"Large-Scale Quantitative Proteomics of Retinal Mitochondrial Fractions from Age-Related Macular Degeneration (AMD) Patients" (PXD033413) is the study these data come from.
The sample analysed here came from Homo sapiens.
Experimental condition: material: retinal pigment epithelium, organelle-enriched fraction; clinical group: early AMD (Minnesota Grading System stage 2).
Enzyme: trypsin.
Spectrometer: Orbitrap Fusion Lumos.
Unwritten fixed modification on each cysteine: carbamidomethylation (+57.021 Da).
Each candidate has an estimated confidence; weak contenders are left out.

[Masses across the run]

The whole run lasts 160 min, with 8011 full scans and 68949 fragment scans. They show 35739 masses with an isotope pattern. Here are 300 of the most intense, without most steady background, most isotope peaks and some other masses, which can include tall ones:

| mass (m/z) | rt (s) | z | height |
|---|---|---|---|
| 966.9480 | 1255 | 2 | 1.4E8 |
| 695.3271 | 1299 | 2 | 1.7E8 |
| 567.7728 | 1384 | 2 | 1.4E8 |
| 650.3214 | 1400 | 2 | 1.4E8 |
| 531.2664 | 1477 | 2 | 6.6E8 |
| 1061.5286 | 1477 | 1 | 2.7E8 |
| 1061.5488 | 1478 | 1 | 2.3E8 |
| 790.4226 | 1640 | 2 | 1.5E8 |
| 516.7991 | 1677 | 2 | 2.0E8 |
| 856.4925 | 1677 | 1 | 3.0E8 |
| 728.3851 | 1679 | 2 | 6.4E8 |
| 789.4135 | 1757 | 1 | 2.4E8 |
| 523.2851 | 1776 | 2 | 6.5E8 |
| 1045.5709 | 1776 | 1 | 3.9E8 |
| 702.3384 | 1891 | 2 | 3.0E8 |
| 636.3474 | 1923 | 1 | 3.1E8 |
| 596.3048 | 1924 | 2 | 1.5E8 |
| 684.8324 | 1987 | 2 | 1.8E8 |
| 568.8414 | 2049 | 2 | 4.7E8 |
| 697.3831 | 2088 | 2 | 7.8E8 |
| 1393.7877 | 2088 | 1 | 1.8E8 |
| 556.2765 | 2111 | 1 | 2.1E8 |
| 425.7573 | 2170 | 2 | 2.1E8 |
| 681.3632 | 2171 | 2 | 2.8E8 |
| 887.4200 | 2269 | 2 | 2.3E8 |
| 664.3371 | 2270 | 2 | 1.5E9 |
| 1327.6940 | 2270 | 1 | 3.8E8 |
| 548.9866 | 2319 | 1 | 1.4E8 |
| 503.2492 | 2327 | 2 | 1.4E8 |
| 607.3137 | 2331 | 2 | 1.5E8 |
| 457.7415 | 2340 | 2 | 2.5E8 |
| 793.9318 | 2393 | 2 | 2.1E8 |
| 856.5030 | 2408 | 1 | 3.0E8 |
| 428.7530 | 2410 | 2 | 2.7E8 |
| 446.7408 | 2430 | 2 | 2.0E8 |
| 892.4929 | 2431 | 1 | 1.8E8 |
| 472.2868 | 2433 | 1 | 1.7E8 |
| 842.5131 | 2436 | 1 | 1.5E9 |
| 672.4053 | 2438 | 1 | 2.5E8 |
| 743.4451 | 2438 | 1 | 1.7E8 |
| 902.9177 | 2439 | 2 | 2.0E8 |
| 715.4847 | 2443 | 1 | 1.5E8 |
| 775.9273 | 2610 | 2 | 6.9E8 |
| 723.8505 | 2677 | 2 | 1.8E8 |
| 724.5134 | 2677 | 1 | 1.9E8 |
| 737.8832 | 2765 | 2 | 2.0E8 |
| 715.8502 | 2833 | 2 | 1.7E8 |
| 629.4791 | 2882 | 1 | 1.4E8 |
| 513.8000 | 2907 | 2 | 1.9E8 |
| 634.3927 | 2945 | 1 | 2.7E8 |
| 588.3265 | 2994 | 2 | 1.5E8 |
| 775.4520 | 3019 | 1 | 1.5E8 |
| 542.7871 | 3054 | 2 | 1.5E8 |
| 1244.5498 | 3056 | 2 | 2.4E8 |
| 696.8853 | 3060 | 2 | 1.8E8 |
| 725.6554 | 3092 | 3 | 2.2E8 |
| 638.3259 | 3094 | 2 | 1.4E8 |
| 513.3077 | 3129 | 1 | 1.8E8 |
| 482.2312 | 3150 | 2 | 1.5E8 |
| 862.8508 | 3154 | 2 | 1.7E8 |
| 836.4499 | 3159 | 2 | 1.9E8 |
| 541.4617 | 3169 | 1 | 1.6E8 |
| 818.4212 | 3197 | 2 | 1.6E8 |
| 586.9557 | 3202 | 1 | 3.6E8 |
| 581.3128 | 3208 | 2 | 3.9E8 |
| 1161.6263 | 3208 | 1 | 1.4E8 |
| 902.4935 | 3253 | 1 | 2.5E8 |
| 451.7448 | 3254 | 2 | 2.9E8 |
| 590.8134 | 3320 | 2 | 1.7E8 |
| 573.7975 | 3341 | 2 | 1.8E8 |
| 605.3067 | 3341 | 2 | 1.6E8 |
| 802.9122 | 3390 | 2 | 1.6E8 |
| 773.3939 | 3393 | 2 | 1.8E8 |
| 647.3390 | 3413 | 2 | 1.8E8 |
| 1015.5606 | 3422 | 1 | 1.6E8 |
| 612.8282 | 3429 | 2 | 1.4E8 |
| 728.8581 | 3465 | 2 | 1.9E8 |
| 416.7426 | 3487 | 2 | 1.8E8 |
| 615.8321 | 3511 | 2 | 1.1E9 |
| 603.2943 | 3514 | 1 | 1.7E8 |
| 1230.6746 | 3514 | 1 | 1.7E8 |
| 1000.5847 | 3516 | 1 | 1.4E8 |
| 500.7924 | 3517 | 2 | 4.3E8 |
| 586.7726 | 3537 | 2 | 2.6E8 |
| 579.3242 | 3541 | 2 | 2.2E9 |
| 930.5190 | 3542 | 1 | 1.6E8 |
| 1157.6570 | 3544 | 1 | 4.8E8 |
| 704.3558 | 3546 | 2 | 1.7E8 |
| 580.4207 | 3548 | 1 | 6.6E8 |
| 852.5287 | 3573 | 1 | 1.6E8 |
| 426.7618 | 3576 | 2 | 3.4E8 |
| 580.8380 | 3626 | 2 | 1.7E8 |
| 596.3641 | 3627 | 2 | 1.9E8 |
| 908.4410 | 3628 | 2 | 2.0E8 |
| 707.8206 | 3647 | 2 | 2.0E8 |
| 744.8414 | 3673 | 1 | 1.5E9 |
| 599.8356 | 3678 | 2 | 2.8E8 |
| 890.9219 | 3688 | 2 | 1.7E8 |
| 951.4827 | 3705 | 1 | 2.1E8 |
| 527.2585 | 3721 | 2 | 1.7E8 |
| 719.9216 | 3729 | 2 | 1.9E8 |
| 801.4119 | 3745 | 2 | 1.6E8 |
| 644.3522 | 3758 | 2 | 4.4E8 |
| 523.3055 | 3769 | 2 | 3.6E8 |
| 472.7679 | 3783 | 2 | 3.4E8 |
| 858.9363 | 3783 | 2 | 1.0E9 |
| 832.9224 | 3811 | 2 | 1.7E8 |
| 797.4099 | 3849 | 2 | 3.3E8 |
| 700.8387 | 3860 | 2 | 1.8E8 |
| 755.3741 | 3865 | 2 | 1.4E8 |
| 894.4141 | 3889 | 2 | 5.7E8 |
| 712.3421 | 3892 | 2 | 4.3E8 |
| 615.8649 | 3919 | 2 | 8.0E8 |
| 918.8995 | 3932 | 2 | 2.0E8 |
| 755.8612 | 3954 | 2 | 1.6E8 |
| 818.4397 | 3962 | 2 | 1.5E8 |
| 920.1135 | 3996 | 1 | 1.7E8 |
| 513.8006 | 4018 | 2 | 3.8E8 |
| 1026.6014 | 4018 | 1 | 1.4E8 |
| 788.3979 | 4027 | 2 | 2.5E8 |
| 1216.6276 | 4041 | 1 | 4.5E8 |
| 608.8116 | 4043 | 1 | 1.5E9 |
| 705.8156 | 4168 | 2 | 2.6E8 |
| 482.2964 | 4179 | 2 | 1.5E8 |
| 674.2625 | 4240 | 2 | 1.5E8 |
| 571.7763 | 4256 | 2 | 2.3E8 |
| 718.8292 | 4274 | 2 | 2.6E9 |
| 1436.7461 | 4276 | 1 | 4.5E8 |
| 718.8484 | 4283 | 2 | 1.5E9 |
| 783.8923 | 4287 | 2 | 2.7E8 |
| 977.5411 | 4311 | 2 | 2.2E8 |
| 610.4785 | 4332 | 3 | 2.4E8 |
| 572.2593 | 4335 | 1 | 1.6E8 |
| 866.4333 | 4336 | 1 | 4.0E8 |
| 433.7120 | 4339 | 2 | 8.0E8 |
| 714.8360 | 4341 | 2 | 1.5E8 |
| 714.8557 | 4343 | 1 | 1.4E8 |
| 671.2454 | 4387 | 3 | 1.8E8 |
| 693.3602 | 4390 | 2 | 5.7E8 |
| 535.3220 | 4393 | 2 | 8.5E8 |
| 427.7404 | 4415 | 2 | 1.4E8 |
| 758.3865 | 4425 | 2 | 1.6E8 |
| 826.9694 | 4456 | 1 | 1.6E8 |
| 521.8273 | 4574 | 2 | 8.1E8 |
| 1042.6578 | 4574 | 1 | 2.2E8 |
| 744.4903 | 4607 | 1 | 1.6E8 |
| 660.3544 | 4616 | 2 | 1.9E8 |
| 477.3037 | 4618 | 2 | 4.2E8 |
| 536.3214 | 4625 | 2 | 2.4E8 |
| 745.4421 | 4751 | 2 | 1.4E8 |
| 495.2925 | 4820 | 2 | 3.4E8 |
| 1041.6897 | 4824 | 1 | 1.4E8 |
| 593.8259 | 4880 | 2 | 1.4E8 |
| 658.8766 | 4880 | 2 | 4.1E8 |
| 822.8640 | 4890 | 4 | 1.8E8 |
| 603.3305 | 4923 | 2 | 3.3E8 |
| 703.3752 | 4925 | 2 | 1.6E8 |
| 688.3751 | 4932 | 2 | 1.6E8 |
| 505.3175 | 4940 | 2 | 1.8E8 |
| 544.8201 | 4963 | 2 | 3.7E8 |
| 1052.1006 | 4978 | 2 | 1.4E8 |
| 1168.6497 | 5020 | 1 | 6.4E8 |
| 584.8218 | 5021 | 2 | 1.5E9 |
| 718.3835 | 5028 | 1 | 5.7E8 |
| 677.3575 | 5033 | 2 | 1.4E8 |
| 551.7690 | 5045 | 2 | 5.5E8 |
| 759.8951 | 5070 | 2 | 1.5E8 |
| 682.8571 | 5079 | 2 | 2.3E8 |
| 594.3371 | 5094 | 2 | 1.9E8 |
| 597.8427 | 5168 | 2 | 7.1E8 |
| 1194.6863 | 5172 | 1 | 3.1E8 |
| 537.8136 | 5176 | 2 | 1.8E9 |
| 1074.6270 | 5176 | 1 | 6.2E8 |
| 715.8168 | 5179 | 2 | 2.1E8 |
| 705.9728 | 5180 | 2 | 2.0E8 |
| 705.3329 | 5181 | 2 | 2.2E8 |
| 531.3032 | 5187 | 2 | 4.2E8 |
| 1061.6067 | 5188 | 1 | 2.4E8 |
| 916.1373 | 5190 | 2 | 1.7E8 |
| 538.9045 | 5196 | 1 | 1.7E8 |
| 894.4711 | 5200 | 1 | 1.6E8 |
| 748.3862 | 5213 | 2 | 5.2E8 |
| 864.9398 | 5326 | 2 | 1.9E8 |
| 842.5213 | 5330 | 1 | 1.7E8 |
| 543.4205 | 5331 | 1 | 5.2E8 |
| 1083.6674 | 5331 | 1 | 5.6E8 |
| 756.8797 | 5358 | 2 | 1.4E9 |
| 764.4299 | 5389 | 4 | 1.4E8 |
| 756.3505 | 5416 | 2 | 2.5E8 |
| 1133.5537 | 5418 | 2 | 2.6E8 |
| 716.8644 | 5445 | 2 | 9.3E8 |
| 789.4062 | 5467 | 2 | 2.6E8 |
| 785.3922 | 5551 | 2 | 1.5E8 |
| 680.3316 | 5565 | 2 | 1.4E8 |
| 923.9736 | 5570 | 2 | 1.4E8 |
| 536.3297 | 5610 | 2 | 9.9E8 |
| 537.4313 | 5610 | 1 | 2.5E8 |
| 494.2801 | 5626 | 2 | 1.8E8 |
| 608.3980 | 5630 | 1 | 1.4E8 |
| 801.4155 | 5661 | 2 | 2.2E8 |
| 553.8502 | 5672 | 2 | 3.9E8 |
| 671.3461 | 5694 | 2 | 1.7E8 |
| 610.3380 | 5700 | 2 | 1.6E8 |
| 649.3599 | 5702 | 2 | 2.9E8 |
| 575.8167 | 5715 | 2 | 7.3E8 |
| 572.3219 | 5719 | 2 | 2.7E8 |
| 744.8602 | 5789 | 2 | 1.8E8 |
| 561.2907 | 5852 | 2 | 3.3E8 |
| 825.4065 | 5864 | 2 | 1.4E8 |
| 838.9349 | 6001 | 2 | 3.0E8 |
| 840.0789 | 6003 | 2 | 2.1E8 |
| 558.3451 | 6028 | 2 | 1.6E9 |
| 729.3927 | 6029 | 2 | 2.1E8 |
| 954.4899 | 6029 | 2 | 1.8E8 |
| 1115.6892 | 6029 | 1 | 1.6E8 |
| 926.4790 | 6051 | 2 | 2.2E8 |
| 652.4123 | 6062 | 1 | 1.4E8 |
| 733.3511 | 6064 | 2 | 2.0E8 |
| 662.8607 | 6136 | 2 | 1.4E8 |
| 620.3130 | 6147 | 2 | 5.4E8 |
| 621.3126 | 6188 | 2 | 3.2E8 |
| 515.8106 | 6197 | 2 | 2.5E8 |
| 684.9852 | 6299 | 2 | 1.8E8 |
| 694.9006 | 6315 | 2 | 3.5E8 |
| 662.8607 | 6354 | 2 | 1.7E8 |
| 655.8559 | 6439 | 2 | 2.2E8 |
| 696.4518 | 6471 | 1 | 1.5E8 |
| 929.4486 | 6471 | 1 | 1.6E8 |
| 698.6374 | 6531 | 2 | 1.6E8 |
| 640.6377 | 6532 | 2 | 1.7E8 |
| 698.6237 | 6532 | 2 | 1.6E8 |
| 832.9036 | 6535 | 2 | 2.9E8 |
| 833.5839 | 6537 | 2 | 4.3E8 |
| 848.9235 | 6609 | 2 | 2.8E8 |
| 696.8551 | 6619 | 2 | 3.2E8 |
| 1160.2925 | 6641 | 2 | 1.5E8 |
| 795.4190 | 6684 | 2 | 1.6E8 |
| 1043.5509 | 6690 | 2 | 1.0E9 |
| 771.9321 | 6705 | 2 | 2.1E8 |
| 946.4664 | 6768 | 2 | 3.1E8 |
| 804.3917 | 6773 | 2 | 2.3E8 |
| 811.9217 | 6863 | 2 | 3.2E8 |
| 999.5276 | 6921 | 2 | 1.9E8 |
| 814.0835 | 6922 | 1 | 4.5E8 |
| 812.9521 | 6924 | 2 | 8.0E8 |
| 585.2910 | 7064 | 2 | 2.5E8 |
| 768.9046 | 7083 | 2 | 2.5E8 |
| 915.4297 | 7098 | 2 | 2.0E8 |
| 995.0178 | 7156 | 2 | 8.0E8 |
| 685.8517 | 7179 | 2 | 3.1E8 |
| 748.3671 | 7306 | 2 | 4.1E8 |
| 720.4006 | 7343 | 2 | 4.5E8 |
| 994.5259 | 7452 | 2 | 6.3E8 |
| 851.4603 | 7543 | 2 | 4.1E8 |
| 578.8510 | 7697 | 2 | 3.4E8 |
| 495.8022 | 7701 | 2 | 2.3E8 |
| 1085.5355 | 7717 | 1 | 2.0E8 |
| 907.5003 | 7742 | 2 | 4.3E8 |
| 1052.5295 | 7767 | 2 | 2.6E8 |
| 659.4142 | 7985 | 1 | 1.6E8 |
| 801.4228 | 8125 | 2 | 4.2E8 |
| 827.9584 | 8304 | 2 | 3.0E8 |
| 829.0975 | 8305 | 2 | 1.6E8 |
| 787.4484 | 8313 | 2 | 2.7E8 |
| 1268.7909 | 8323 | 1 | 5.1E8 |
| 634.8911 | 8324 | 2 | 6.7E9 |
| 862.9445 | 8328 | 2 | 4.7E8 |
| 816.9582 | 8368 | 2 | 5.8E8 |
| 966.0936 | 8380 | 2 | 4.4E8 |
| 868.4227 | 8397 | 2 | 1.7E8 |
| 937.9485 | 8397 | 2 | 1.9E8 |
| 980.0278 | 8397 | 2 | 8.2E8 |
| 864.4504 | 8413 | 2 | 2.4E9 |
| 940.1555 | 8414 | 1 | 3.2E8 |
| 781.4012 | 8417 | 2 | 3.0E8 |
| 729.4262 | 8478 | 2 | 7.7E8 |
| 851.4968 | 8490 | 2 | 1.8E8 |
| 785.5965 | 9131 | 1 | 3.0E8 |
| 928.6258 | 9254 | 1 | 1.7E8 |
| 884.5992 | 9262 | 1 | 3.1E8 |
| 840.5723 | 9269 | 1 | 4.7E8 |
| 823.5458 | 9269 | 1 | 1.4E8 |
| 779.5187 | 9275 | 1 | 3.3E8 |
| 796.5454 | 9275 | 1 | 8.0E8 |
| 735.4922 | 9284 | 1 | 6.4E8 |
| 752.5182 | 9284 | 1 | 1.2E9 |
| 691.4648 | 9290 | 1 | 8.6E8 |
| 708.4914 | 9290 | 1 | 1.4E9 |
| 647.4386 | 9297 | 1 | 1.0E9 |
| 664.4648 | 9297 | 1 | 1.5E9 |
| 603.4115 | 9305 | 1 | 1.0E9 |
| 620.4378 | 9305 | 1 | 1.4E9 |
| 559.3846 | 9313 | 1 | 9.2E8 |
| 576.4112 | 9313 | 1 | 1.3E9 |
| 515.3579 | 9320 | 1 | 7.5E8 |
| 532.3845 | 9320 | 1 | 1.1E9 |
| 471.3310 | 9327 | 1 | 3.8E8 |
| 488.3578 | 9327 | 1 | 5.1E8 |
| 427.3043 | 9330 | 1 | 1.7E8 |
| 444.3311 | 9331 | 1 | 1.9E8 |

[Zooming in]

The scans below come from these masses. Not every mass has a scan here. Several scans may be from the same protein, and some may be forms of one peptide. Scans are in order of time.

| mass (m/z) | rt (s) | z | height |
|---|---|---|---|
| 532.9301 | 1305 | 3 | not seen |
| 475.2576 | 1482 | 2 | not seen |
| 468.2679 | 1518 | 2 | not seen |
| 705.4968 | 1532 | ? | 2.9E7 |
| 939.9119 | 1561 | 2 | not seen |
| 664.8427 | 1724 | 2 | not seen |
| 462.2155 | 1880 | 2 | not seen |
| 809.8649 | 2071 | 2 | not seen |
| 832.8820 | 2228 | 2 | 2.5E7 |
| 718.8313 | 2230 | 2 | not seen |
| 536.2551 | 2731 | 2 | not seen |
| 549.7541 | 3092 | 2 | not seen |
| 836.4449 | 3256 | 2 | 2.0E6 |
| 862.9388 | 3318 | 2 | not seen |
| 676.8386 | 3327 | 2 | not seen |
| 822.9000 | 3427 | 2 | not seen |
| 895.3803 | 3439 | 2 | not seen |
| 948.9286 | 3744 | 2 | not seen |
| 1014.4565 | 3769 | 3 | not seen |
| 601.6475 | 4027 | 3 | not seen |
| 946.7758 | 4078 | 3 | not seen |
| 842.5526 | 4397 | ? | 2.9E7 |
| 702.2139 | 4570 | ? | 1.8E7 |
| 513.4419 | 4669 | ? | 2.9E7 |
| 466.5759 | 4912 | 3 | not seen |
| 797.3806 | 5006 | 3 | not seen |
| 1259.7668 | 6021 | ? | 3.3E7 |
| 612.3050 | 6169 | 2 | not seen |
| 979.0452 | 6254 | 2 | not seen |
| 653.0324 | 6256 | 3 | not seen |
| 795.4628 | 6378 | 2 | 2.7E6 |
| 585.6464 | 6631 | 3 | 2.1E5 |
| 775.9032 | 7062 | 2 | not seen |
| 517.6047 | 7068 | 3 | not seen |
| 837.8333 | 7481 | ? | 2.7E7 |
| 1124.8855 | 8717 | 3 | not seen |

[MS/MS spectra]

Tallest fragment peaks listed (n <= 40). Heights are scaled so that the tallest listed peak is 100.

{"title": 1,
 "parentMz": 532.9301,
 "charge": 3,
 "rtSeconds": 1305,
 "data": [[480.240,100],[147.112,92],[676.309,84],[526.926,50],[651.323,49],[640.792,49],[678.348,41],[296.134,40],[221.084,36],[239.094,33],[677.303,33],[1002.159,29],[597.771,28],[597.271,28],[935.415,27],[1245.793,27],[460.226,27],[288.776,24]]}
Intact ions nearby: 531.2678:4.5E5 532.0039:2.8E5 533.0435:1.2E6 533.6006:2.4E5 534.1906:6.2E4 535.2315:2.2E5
ID: SAHKQETHTMEAVK
Match probability: 90%
Protein: Phenylalanine--tRNA ligase, mitochondrial (FARS2, O95363)
Ions assigned:
147.112,y1
296.134,b3
460.226,b8++
480.240,y12+++
526.926,precursor-H2O+++
640.792,b11++
651.323,y11++
676.309,b12++
678.348,y6

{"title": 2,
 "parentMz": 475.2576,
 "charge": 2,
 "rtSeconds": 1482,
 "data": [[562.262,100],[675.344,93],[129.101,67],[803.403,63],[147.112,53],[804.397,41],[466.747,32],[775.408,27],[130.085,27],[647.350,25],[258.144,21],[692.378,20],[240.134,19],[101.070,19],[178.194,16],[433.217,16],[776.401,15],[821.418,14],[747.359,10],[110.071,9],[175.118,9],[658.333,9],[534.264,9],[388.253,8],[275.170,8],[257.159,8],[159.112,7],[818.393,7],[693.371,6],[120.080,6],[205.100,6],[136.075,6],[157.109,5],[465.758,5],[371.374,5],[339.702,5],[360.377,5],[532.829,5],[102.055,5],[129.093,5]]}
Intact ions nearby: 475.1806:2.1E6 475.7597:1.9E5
ID: RFEELQK
Match probability: 95%
Protein: 2-oxoadipate dehydrogenase complex component E1 (DHTKD1, Q96HY7)
Ions assigned:
101.070,imm Q
102.055,imm E
120.080,imm F
129.101,y1-H2O
130.085,y1-NH3
147.112,y1
257.159,y2-H2O
258.144,y2-NH3
275.170,y2
388.253,y3
433.217,b3
466.747,precursor-NH3++
534.264,a4
562.262,b4
647.350,a5
675.344,b5
775.408,a6
803.403,b6

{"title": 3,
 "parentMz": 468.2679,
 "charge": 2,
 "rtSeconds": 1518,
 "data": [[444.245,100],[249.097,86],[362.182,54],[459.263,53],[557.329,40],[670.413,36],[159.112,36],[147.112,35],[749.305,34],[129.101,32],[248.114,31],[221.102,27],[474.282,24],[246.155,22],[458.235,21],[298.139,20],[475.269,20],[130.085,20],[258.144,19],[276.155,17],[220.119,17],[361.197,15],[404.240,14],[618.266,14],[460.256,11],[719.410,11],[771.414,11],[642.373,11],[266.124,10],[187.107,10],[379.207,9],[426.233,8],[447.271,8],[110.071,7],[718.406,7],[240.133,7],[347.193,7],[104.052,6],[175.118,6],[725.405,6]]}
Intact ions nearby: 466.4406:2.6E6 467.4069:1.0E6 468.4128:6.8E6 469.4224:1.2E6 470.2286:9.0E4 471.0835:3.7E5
ID: QHILPAEK
Match probability: 99%
Protein: Acyl-CoA dehydrogenase family member 11 (ACAD11, Q709F0)
Ions assigned:
110.071,imm H
129.101,y1-H2O
130.085,y1-NH3
147.112,y1
248.114,b2-H2O
249.097,b2-NH3
258.144,y2-H2O
266.124,b2
276.155,y2
298.139,int(PAE)
347.193,y3
361.197,b3-H2O
362.182,b3-NH3
379.207,b3
404.240,y7++
426.233,y4-H2O
444.245,y4
459.263,precursor-H2O++
474.282,b4-H2O
475.269,b4-NH3
557.329,y5
642.373,b6-H2O
670.413,y6
771.414,b7-H2O

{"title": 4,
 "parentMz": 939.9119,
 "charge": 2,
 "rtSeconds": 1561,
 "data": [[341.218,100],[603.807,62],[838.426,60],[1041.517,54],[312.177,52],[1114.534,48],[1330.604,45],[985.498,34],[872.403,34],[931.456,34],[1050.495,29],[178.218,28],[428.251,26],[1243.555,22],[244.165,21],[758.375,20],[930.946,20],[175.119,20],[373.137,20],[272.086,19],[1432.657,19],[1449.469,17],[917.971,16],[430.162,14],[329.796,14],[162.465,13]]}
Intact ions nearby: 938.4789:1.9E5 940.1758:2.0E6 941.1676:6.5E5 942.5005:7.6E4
ID: SASSDTSEELNSQDSPPK
Match probability: 90%
Protein: Na(+)/H(+) exchange regulatory cofactor NHE-RF1 (NHERF1, O14745)
Ions assigned:
244.165,y2
341.218,y3
428.251,y4
430.162,b5-H2O
758.375,y7
872.403,y8
985.498,y9
1114.534,y10
1330.604,y12

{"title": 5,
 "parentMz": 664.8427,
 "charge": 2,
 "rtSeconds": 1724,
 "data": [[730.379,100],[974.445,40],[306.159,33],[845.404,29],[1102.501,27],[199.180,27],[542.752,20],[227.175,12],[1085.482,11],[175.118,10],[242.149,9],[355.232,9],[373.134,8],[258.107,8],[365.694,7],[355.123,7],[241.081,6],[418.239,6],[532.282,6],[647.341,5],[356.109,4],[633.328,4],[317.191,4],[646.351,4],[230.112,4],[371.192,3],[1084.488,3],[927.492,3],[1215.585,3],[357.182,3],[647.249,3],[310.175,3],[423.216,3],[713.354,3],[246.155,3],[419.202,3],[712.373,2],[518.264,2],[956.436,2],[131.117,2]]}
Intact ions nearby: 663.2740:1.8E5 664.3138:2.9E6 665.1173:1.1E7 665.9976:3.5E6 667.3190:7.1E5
ID: ILQEDPTNTAAR
Match probability: 99%
Protein: ER membrane protein complex subunit 2 (EMC2, Q15006)
Ions assigned:
175.118,y1
199.180,a2
227.175,b2
230.112,int(QE-CO)
242.149,int(LQ)
246.155,y2
258.107,int(QE)
317.191,y3
355.123,int(QED-H2O)
355.232,b3
357.182,y7-NH3++
365.694,y7++
371.192,int(LQE)
373.134,int(QED)
418.239,y4
532.282,y5
542.752,y10-H2O++
633.328,y6
712.373,y7-H2O
713.354,y7-NH3
730.379,y7
845.404,y8
956.436,y9-H2O
974.445,y9
1084.488,y10-H2O
1085.482,y10-NH3
1102.501,y10
1215.585,y11

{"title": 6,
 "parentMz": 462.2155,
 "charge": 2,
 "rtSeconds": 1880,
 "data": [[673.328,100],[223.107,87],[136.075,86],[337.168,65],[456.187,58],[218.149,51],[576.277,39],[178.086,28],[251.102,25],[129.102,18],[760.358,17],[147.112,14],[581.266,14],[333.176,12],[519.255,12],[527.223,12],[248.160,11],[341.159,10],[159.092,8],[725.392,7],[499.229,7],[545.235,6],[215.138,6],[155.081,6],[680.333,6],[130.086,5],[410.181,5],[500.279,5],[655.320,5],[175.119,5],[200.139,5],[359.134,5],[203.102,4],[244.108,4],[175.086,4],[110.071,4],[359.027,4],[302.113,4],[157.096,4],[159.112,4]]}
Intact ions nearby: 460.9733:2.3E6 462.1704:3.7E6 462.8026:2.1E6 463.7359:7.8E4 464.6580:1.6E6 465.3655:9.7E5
ID: YSPGWDAK
Match probability: 99%
Protein: Retinol dehydrogenase 5 (RDH5, Q92781)
Ions assigned:
129.102,y1-H2O
130.086,y1-NH3
136.075,imm Y
147.112,y1
155.081,int(PG)
159.092,imm W
200.139,y2-H2O
218.149,y2
223.107,a2
244.108,int(GW)
251.102,b2
302.113,int(WD)
333.176,y3
337.168,y6++
341.159,int(PGW)
359.134,int(GWD)
456.187,int(PGWD)
519.255,y4
527.223,int(PGWDA)
576.277,y5
655.320,y6-H2O
673.328,y6
760.358,y7

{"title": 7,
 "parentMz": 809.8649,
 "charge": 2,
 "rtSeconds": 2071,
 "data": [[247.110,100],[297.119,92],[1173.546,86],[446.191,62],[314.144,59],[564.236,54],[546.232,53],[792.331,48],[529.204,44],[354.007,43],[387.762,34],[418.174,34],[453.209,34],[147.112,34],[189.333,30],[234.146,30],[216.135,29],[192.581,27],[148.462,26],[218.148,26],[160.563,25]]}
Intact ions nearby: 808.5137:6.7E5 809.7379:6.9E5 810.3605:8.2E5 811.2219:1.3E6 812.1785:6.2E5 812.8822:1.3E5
ID: SKDDPDDCPIELSK
Match probability: 90%
Protein: Ventricular zone-expressed PH domain-containing protein homolog 1 (VEPH1, Q14D04)
Ions assigned:
147.112,y1
216.135,b2
234.146,y2
446.191,b4
1173.546,y10

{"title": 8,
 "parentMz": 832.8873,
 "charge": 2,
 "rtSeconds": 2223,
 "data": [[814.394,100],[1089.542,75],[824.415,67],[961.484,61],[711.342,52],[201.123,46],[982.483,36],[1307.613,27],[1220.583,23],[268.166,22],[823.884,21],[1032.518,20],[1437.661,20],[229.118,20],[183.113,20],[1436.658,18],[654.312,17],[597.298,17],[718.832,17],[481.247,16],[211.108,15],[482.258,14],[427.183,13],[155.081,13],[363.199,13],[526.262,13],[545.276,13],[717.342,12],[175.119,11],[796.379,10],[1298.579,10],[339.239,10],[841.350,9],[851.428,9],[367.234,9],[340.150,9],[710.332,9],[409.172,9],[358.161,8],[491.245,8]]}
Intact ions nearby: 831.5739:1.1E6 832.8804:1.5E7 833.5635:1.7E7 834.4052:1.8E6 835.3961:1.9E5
ID: EVESMGAHLNAYSTR
Match probability: 99%
Protein: Cytochrome b-c1 complex subunit 1, mitochondrial (UQCRC1, P31930)
Ions assigned:
175.119,y1
201.123,a2
211.108,b2-H2O
229.118,b2
340.150,b3-H2O
358.161,b3
363.199,y3
427.183,b4-H2O
481.247,y8++
526.262,y4
545.276,y10++
597.298,y5
654.312,y12++
711.342,y6
718.832,y13++
823.884,precursor-H2O++
841.350,b8
961.484,y8
1032.518,y9
1089.542,y10
1220.583,y11
1307.613,y12
1436.658,y13
1437.661,y13 13C
Likely also present: PGLVDSNPAPPESQEK [z=2] - b2 155.081, b3 268.166, b4 367.234, b5 482.258, y4 491.245, y6 717.342, y7 814.394, b9 851.428, y9 982.483, y12 1298.579

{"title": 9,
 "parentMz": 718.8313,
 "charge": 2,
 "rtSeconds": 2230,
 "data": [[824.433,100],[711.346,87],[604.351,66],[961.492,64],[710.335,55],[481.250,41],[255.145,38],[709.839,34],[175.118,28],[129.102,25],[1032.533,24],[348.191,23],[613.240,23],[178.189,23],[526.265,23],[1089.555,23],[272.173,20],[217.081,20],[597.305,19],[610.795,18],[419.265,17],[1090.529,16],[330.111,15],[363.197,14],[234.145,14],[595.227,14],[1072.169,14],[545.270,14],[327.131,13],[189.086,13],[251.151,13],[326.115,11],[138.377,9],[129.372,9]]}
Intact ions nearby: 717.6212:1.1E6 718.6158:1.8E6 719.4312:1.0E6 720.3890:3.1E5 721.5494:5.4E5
Against scan 8, this peptide measures about 228.11 Da lighter. Recurring here: scan 8's y4, y5, y6, y8, y8++, y9, y10 and y10++. Shifted by that mass: scan 8's b8 to 613.240 (b6 here).
ID: ESMGAHLNAYSTR
Match probability: 99%
Protein: Cytochrome b-c1 complex subunit 1, mitochondrial (UQCRC1, P31930)
Ions assigned:
175.118,y1
189.086,a2
217.081,b2
251.151,int(HL)
330.111,b3-H2O
363.197,y3
481.250,y8++
526.265,y4
545.270,y10++
595.227,b6-H2O
597.305,y5
610.795,y11++
613.240,b6
709.839,precursor-H2O++
710.335,precursor-NH3++
711.346,y6
824.433,y7
961.492,y8
1032.533,y9
1089.555,y10

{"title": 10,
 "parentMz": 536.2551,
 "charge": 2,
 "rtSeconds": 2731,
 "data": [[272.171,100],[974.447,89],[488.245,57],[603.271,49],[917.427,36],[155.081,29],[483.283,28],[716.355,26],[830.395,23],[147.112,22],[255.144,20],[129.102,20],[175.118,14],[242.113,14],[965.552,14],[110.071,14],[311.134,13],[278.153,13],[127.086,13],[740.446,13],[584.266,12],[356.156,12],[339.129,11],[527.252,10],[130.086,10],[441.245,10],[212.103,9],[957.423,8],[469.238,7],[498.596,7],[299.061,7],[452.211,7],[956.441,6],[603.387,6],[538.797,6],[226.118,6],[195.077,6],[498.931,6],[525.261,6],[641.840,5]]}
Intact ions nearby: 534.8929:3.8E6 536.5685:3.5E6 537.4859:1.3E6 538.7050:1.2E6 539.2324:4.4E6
ID: PGSNLDSEPR
Match probability: 99%
Protein: Protein GOLM2 (GOLM2, Q6P4E1)
Ions assigned:
127.086,a2
155.081,b2
175.118,y1
242.113,b3
255.144,y2-NH3
272.171,y2
339.129,b4-NH3
356.156,b4
441.245,a5
452.211,b5-NH3
469.238,b5
488.245,y4
527.252,precursor-H2O++
584.266,b6
603.271,y5
716.355,y6
830.395,y7
917.427,y8
956.441,y9-H2O
957.423,y9-NH3
974.447,y9

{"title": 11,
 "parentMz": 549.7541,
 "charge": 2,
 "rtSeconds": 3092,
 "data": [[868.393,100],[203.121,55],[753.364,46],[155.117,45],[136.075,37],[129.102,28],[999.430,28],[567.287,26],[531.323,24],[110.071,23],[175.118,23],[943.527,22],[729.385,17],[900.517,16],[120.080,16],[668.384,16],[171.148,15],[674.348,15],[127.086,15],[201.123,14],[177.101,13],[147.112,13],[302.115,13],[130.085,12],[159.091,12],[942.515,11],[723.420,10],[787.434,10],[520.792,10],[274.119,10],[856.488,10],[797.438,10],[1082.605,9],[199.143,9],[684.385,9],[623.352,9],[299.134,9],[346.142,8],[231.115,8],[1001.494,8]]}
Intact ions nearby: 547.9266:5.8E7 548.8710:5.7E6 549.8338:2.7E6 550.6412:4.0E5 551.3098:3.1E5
ID: VMDWYQTR
Match probability: 99%
Protein: NBAS subunit of NRZ tethering complex (NBAS, A2RRP1)
Ions assigned:
136.075,imm Y
159.091,imm W
175.118,y1
203.121,a2
231.115,b2
274.119,int(DW-CO)
302.115,int(DW)
346.142,b3
567.287,y4
753.364,y5
868.393,y6
999.430,y7

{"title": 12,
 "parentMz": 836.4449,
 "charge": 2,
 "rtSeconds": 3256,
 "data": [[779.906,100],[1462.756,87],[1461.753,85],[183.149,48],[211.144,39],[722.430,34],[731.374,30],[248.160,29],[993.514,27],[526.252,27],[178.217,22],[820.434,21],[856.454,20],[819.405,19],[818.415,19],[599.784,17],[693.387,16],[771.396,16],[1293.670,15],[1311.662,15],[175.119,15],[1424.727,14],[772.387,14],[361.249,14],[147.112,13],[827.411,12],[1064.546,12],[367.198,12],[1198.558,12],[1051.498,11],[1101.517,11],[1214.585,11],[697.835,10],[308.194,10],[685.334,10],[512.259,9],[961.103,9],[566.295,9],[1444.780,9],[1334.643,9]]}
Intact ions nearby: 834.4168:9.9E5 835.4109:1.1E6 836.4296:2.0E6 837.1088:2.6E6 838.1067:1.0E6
ID: LPPATQAHYGGAFLTK
Match probability: 99%
Protein: Retinol dehydrogenase 5 (RDH5, Q92781)
Ions assigned:
147.112,y1
183.149,a2
211.144,b2
248.160,y2
308.194,b3
361.249,y3
367.198,int(PPAT)
566.295,int(PPATQA)
693.387,y7
731.374,y14++
771.396,y15-NH3++
779.906,y15++
856.454,y8
993.514,y9
1064.546,y10
1293.670,y12
1311.662,b13
1424.727,b14
1461.753,y14
1462.756,y14 13C

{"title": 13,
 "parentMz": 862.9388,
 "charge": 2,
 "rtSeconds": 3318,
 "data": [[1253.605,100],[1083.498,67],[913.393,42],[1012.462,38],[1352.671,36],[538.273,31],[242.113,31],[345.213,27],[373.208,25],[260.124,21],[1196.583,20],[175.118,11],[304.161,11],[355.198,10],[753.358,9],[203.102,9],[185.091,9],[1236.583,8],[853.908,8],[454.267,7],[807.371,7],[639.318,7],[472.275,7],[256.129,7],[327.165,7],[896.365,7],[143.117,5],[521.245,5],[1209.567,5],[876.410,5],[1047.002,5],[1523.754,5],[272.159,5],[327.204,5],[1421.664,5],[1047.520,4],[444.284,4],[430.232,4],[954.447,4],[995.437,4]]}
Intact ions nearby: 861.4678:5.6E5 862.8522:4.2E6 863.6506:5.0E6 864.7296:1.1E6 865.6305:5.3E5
ID: TTGLVGLAVCNTPHER
Match probability: 99%
Protein: NADH dehydrogenase [ubiquinone] 1 alpha subcomplex subunit 5 (NDUFA5, Q16718)
Ions assigned:
175.118,y1
185.091,b2-H2O
203.102,b2
242.113,b3-H2O
260.124,b3
272.159,int(TGL)
304.161,y2
327.204,int(GLVG)
345.213,a4
355.198,b4-H2O
373.208,b4
444.284,a5
454.267,b5-H2O
472.275,b5
521.245,y4-NH3
538.273,y4
639.318,y5
753.358,y6
896.365,y7-NH3
913.393,y7
995.437,y8-NH3
1012.462,y8
1083.498,y9
1196.583,y10
1236.583,y11-NH3
1253.605,y11
1352.671,y12

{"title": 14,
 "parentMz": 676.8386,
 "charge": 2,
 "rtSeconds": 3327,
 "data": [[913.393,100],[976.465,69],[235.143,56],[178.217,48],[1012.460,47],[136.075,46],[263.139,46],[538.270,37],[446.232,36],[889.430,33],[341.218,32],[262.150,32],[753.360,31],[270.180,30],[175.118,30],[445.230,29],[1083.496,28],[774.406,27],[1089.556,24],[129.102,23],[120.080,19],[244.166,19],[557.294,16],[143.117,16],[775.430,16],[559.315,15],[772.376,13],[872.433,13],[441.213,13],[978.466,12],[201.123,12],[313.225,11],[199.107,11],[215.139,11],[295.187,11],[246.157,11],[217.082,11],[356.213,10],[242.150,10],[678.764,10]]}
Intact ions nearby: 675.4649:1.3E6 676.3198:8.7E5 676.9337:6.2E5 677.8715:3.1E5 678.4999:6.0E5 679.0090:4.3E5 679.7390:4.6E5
Against scan 13, this peptide measures about 372.20 Da lighter. Recurring here: scan 13's y1, y4, y6, y7, y8 and y9.
ID: VGLAVCNTPHER
Match probability: 99%
Protein: NADH dehydrogenase [ubiquinone] 1 alpha subcomplex subunit 5 (NDUFA5, Q16718)
Ions assigned:
129.102,a2
175.118,y1
242.150,int(GLA)
270.180,b3
313.225,a4
341.218,b4
538.270,y4
753.360,y6
913.393,y7
1012.460,y8
1083.496,y9

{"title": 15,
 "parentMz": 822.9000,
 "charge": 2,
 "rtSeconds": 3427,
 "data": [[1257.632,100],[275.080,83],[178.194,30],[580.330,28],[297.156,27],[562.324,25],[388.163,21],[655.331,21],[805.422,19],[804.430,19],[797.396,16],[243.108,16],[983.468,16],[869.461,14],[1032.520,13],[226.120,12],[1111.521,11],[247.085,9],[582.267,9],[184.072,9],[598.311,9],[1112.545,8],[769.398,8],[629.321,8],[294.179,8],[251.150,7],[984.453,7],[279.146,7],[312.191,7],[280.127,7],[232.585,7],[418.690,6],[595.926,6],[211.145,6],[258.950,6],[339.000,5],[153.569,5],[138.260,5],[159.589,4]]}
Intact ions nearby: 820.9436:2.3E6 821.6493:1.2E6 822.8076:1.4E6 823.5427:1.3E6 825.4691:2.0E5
ID: NCIPQYTLGHWQK
Match probability: 99%
Protein: Protoporphyrinogen oxidase (PPOX, P50336)
Ions assigned:
211.145,int(IP)
226.120,int(PQ)
247.085,a2
275.080,b2
388.163,b3
598.311,y4
629.321,y10++
655.331,y5
869.461,y7
1032.520,y8
1257.632,y10

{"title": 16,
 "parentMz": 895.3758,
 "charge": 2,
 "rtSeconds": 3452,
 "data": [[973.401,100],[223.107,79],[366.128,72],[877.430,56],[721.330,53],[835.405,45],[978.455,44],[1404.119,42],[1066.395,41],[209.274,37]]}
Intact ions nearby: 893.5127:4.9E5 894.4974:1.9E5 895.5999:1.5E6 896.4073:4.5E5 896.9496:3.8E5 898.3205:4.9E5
ID: not identified

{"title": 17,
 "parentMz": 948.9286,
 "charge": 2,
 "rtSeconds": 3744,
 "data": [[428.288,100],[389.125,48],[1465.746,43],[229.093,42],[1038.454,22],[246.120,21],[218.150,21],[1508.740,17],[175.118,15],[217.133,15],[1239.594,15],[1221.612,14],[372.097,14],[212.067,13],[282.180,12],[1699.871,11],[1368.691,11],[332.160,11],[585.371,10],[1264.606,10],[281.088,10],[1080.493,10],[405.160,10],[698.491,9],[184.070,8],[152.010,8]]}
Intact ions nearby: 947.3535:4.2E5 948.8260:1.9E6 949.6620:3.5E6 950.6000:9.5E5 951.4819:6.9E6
ID: NNCPFSADENYR(+0.98)PLAK
Match probability: 40%
Other possibilities: something unlisted, 60%
Protein: Pericentriolar material 1 protein (PCM1, Q15154), if the peptide is right
Ions assigned:
212.067,b2-NH3
218.150,y2
229.093,b2
282.180,int(PLA)
332.160,int(PFS)
372.097,b3-NH3
389.125,b3
405.160,int(CPF)
428.288,y4
585.371,y5
1508.740,y13

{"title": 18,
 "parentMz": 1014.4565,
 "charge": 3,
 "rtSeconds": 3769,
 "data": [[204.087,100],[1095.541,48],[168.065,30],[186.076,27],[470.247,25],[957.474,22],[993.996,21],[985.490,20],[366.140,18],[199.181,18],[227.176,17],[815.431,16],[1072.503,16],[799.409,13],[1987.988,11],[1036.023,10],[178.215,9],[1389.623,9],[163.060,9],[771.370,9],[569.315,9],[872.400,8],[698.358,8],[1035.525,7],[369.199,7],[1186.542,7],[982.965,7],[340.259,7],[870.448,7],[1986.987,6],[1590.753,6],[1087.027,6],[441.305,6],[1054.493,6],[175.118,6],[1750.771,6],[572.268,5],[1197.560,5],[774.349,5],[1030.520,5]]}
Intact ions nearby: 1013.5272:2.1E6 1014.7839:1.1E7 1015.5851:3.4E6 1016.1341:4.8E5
ID: ILLTCSLN(+1054.37)DSATEVTGHR
Match probability: 90%
Protein: Basigin (BSG, P35613)
Ions assigned:
168.065,HexNAc-2H2O oxonium
175.118,y1
186.076,HexNAc-H2O oxonium
199.181,a2
204.087,HexNAc oxonium
227.176,b2
340.259,b3
366.140,HexHexNAc oxonium
369.199,y3
441.305,b4
470.247,y4
569.315,y5
698.358,y6
799.409,y7
870.448,y8
872.400,y16-NH3++
957.474,y9
993.996,Y0++
1030.520,b9
1054.493,y10-H2O
1072.503,y10
1095.541,Y1++
1186.542,y11
1986.987,Y0
1987.988,Y0 13C

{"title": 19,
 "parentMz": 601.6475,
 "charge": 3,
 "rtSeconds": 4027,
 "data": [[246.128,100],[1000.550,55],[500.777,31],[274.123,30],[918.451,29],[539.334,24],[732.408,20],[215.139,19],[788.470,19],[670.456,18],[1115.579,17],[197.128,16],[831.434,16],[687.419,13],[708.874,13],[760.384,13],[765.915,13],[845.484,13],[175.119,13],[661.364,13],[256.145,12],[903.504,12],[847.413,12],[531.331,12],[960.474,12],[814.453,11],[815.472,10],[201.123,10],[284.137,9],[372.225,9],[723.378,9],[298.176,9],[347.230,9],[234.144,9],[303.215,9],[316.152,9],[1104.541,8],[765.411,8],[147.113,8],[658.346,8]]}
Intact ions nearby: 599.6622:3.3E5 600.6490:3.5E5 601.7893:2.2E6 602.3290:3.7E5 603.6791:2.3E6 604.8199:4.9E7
ID: CILTTVDPDTGVIDRK
Match probability: 99%
Protein: Mitochondrial amidoxime reducing component 2 (MTARC2, Q969Z3)
Ions assigned:
147.113,y1
197.128,int(LT-H2O)
201.123,int(TV)
215.139,int(LT)
246.128,a2
274.123,b2
303.215,y2
316.152,int(TVD)
500.777,y9++
531.331,y4
658.346,y12++
687.419,y6
708.874,y13++
765.411,y14++
765.915,y14++ 13C
788.470,y7
903.504,y8
1000.550,y9
1115.579,y10
Likely also present: NPFLAAVTTNR [z=2] - y1 175.119, y6 661.364, y7 732.408, b8 814.453, y8 845.484

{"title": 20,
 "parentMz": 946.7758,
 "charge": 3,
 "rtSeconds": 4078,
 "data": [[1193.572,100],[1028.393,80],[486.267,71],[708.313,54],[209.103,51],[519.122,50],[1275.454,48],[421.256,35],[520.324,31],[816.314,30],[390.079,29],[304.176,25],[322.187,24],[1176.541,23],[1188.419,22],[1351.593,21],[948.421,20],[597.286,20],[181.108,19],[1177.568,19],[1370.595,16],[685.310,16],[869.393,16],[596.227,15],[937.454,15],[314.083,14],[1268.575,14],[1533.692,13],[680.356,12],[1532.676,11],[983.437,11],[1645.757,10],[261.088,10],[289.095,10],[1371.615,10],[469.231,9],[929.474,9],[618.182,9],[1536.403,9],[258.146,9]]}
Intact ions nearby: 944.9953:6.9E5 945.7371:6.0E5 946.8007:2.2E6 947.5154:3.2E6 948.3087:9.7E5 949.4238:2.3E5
ID: HAIVVCQETDDTYIPLNHMDPNQK
Match probability: 99%
Protein: 2-oxoadipate dehydrogenase complex component E1 (DHTKD1, Q96HY7)
Ions assigned:
181.108,a2
209.103,b2
258.146,y2-NH3
289.095,int(CQ)
304.176,b3-H2O
322.187,b3
421.256,b4
469.231,b8++
486.267,y4
520.324,b5
597.286,y10++
680.356,b6
685.310,b12++
708.313,int(PLNHMD)
869.393,y7
937.454,b8
983.437,y8
1176.541,y10-NH3
1193.572,y10
1351.593,b12-H2O
1532.676,b13
1533.692,b13 13C
1645.757,b14

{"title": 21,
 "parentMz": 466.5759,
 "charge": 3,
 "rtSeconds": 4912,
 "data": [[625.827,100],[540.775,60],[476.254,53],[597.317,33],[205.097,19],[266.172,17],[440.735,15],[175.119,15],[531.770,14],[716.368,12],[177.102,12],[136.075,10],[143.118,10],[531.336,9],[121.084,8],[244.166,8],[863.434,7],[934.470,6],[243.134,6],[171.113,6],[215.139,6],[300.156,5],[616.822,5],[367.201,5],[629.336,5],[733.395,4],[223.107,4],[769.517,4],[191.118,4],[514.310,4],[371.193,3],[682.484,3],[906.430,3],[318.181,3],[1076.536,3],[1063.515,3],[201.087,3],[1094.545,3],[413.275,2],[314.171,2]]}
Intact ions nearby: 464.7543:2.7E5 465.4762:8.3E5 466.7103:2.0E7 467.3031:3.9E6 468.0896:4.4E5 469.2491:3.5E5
ID: FGLEAFSDSLRR
Match probability: 99%
Protein: Retinol dehydrogenase 5 (RDH5, Q92781)
Ions assigned:
143.118,int(GL-CO)
171.113,int(GL)
175.119,y1
177.102,a2
201.087,int(EA)
205.097,b2
215.139,int(LE-CO)
243.134,int(LE)
266.172,y4++
300.156,int(GLE)
314.171,int(LEA)
318.181,b3
367.201,y6++
371.193,int(GLEA)
440.735,y7++
476.254,y8++
514.310,y4-NH3
531.336,y4
531.770,y9-H2O++
540.775,y9++
597.317,y10++
616.822,y11-H2O++
625.827,y11++
629.336,y5-NH3
716.368,y6-NH3
733.395,y6
863.434,y7-NH3
934.470,y8-NH3
1063.515,y9-NH3

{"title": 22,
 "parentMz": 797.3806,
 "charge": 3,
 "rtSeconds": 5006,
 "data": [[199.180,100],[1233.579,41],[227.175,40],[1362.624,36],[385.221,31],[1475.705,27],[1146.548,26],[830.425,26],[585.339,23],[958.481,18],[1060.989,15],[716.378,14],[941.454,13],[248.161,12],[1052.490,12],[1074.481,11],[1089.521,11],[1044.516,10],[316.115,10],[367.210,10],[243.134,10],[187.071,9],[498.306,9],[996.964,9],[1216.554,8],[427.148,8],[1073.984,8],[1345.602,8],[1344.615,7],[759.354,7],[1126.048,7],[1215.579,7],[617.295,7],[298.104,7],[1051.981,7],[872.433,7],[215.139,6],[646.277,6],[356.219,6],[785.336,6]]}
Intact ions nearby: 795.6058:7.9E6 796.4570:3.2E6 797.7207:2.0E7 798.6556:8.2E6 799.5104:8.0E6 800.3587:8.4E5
ID: LLEGEESR(+0.98)LESGMQNMSIHTK
Match probability: 90%
Protein: Keratin, type II cytoskeletal 8 (KRT8, P05787) (or a close relative)
Ions assigned:
187.071,int(EG)
199.180,a2
215.139,int(LE-CO)
227.175,b2
243.134,int(LE)
248.161,y2
298.104,int(EGE-H2O)
316.115,int(EGE)
356.219,b3
367.210,y3-H2O
385.221,y3
498.306,y4
585.339,y5
617.295,y11++
716.378,y6
830.425,y7
941.454,y8-NH3
958.481,y8
1073.984,y19-NH3++
1074.481,y19-NH3++ 13C
1089.521,y9
1146.548,y10
1215.579,y11-H2O
1216.554,y11-NH3
1233.579,y11
1344.615,y12-H2O
1345.602,y12-NH3
1362.624,y12
1475.705,y13

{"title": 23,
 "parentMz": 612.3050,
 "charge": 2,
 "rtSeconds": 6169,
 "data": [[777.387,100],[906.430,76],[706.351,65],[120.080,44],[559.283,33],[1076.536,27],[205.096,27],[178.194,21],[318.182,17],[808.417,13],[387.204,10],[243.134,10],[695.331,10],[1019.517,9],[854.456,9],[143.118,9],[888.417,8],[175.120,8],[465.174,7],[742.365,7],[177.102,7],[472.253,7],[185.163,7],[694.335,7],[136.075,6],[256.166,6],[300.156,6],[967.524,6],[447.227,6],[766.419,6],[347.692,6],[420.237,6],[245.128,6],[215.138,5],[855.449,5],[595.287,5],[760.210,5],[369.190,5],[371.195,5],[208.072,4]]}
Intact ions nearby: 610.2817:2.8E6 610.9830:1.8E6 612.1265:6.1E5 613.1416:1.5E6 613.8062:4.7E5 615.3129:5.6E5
ID: FGLEAFSD(-18.01)SLR
Match probability: 50%
Other possibilities: FGLEAFSDS(-18.01)LR, 35%; something unlisted, 15%
Protein: Retinol dehydrogenase 5 (RDH5, Q92781)
Ions assigned (first sequence):
120.080,imm F
175.120,y1
177.102,a2
205.096,b2
215.138,int(LE-CO)
243.134,int(LE)
300.156,int(GLE)
318.182,b3
371.195,int(GLEA)
447.227,b4
472.253,y4
559.283,y5
706.351,y6
777.387,y7
888.417,y8-H2O
906.430,y8
1019.517,y9
1076.536,y10

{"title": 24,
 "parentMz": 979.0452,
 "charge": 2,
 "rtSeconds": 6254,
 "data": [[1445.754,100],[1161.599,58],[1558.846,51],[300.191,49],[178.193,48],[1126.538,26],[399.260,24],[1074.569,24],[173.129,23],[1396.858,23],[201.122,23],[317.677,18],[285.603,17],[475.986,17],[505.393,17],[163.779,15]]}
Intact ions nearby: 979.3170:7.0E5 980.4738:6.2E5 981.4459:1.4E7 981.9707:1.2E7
ID: TVVVLGGGISGLAASYHLSR
Match probability: 90%
Protein: Protoporphyrinogen oxidase (PPOX, P50336)
Ions assigned:
173.129,a2
201.122,b2
300.191,b3
399.260,b4
1074.569,y10
1161.599,y11
1445.754,y15
1558.846,y16

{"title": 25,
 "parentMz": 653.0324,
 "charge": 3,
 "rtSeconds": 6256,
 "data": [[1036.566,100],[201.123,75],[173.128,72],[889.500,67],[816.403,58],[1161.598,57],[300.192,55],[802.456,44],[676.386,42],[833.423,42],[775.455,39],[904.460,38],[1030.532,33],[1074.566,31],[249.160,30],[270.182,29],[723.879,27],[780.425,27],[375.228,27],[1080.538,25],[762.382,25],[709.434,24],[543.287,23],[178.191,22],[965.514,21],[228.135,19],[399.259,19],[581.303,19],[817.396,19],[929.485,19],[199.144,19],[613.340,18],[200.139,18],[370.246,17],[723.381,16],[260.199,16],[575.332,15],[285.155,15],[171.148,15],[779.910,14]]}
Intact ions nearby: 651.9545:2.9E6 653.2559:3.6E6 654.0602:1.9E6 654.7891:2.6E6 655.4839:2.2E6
Same neutral mass as scan 24, at another charge and at about the same time. Recurring here: scan 24's b2, b3, b4, y10 and y11.
ID: TVVVLGGGISGLAASYHLSR
Match probability: 99%
Protein: Protoporphyrinogen oxidase (PPOX, P50336)
Ions assigned:
171.148,int(VV-CO)
173.128,a2
199.144,int(VV)
201.123,b2
228.135,int(LGG)
285.155,int(LGGG)
300.192,b3
399.259,b4
581.303,y11++
723.381,y15++
723.879,y15++ 13C
762.382,y6
816.403,y7-NH3
833.423,y7
904.460,y8
1074.566,y10
1161.598,y11
Likely also present: GVIFNVTTVDLK [z=2] - b3 270.182, y6 676.386, y7 775.455, y8 889.500, y9 1036.566

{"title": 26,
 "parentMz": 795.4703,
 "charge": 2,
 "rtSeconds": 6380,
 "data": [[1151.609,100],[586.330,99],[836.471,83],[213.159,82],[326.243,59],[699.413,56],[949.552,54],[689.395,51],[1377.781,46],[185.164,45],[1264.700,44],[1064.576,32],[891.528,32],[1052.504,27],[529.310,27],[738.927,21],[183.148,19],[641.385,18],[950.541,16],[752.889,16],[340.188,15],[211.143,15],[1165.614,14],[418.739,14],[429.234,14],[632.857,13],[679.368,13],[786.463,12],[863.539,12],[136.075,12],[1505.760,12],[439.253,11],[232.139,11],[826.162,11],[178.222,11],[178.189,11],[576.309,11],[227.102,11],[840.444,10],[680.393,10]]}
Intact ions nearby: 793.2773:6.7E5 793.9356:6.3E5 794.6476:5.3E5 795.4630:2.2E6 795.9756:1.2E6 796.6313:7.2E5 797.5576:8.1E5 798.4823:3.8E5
ID: IVLLSDIHLGPTVGR
Match probability: 99%
Protein: Transmembrane protein with metallophosphoesterase domain (TMPPE, Q6ZT21)
Ions assigned:
185.164,a2
213.159,b2
232.139,y2
326.243,b3
418.739,y8++
429.234,int(LLSD)
529.310,y5
576.309,y11++
586.330,y6
632.857,y12++
641.385,b6
680.393,y13-H2O++
689.395,y13++
699.413,y7
738.927,y14++
786.463,precursor-H2O++
836.471,y8
891.528,b8
949.552,y9
1064.576,y10
1151.609,y11
1264.700,y12
1377.781,y13

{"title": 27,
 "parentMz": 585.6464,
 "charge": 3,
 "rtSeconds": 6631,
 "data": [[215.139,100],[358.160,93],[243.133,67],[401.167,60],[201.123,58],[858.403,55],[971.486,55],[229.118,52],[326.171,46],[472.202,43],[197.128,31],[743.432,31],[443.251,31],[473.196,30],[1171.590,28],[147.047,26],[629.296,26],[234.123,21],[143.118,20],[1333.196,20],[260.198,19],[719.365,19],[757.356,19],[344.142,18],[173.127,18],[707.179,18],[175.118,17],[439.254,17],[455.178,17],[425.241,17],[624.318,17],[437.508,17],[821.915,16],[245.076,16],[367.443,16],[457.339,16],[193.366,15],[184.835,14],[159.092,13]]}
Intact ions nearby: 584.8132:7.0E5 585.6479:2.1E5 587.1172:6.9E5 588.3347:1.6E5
ID: LEDLITVITQTESHR
Match probability: 99%
Protein: V-type proton ATPase 116 kDa subunit a 4 (ATP6V0A4, Q9HBG4)
Ions assigned:
175.118,y1
215.139,a2
243.133,b2
358.160,b3
443.251,int(DLIT)
629.296,y5
757.356,y6
858.403,y7
971.486,y8

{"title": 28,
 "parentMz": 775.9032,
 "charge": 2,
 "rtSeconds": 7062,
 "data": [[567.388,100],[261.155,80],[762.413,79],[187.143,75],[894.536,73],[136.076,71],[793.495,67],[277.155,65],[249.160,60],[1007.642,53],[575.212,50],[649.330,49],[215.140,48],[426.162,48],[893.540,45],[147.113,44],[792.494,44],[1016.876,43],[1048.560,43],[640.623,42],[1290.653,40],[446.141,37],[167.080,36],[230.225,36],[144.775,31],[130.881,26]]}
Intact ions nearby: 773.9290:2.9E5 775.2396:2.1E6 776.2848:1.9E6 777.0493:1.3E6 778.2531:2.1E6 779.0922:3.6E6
ID: YLLDHFLSMGINK
Match probability: 90%
Protein: Kinesin-like protein KIF21A (KIF21A, Q7Z4S6)
Ions assigned:
136.076,imm Y
147.113,y1
249.160,a2
261.155,y2
277.155,b2
649.330,y6
762.413,y7
1290.653,b11

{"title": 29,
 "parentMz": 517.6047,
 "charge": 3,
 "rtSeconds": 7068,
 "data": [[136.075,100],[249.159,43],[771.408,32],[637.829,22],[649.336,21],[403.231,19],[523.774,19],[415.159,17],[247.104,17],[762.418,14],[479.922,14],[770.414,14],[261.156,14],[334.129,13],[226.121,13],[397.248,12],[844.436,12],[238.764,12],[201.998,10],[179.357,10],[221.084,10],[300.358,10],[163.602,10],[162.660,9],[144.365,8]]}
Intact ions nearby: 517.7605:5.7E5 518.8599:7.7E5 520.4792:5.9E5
The same neutral mass as scan 28, at another charge and at about the same time. Shared peaks include scan 28's y2, y6 and y7.
ID: YLLDHFLSMGINK
Match probability: 90%
Protein: Kinesin-like protein KIF21A (KIF21A, Q7Z4S6)
Ions assigned:
136.075,imm Y
249.159,a2
261.156,y2
523.774,y9++
637.829,y11++
649.336,y6
762.418,y7

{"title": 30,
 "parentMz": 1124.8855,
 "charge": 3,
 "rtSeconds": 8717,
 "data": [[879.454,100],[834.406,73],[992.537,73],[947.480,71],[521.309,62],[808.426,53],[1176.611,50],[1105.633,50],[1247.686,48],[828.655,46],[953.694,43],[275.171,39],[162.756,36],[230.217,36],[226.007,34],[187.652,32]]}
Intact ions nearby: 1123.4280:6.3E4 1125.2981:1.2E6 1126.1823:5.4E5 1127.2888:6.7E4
ID: EVFDFLTILQCCPTSDGAAAAILASEAFVQK
Match probability: 60%
Other possibilities: something unlisted, 40%
Protein: Sterol carrier protein 2 (SCP2, P22307), if the peptide is right
Ions assigned:
275.171,y2
521.309,y4
808.426,y7
834.406,b7-H2O
879.454,y8
947.480,b8-H2O
992.537,y9
1105.633,y10
1247.686,y12

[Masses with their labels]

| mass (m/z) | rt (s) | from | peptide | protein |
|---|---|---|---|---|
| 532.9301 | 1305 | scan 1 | SAHKQETHTMEAVK | FARS2 |
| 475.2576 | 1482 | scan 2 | RFEELQK | DHTKD1 |
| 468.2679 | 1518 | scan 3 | QHILPAEK | ACAD11 |
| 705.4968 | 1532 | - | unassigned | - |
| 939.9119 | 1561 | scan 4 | SASSDTSEELNSQDSPPK | NHERF1 |
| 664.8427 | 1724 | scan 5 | ILQEDPTNTAAR | EMC2 |
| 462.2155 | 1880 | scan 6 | YSPGWDAK | RDH5 |
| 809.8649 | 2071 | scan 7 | SKDDPDDCPIELSK | VEPH1 |
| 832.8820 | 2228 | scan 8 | EVESMGAHLNAYSTR | UQCRC1 |
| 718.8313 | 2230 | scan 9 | ESMGAHLNAYSTR | UQCRC1 |
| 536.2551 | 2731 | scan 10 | PGSNLDSEPR | GOLM2 |
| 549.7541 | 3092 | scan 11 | VMDWYQTR | NBAS |
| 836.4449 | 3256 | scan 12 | LPPATQAHYGGAFLTK | RDH5 |
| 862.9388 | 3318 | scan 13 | TTGLVGLAVCNTPHER | NDUFA5 |
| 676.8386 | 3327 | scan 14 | VGLAVCNTPHER | NDUFA5 |
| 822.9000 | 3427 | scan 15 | NCIPQYTLGHWQK | PPOX |
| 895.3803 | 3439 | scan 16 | unassigned | - |
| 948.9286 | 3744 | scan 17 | NNCPFSADENYR(+0.98)PLAK (only a guess) | PCM1, if the peptide is right |
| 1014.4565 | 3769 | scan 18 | ILLTCSLN(+1054.37)DSATEVTGHR | BSG |
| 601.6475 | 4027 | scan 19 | CILTTVDPDTGVIDRK | MTARC2 |
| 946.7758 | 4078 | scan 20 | HAIVVCQETDDTYIPLNHMDPNQK | DHTKD1 |
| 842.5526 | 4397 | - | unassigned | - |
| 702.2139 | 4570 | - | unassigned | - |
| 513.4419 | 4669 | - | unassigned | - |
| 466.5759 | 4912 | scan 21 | FGLEAFSDSLRR | RDH5 |
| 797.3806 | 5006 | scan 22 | LLEGEESR(+0.98)LESGMQNMSIHTK | KRT8 (or a close relative) |
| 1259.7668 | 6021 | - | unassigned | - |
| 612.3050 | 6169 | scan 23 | FGLEAFSD(-18.01)SLR (site uncertain) | RDH5 |
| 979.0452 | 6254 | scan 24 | TVVVLGGGISGLAASYHLSR | PPOX |
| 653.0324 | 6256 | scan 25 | TVVVLGGGISGLAASYHLSR | PPOX |
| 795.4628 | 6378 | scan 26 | IVLLSDIHLGPTVGR | TMPPE |
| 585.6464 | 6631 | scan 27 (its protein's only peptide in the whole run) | LEDLITVITQTESHR | ATP6V0A4 (rests on one peptide) |
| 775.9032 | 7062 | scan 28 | YLLDHFLSMGINK | KIF21A |
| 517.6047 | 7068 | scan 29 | YLLDHFLSMGINK | KIF21A |
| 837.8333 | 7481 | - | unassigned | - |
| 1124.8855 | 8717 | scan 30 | EVFDFLTILQCCPTSDGAAAAILASEAFVQK (uncertain) | SCP2, if the peptide is right |

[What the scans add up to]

- Scans 2 and 20: 2 peptides of 2-oxoadipate dehydrogenase complex component E1 (DHTKD1, Q96HY7). These scans cover residues 149-155 and 605-628 of its 919 residues.
- Scans 6, 12, 21 and 23: 4 peptides of Retinol dehydrogenase 5 (RDH5, Q92781). These scans cover residues 180-191, 229-244 and 281-288 of its 318 residues.
- Scans 8 and 9: 2 peptides of Cytochrome b-c1 complex subunit 1, mitochondrial (UQCRC1, P31930). These scans cover residues 112-126 of its 480 residues.
- Scans 13 and 14: 2 peptides of NADH dehydrogenase [ubiquinone] 1 alpha subcomplex subunit 5 (NDUFA5, Q16718). These scans cover residues 8-23 of its 116 residues.
- Scans 15, 24 and 25: 2 peptides of Protoporphyrinogen oxidase (PPOX, P50336). These scans cover residues 4-23 and 417-429 of its 477 residues.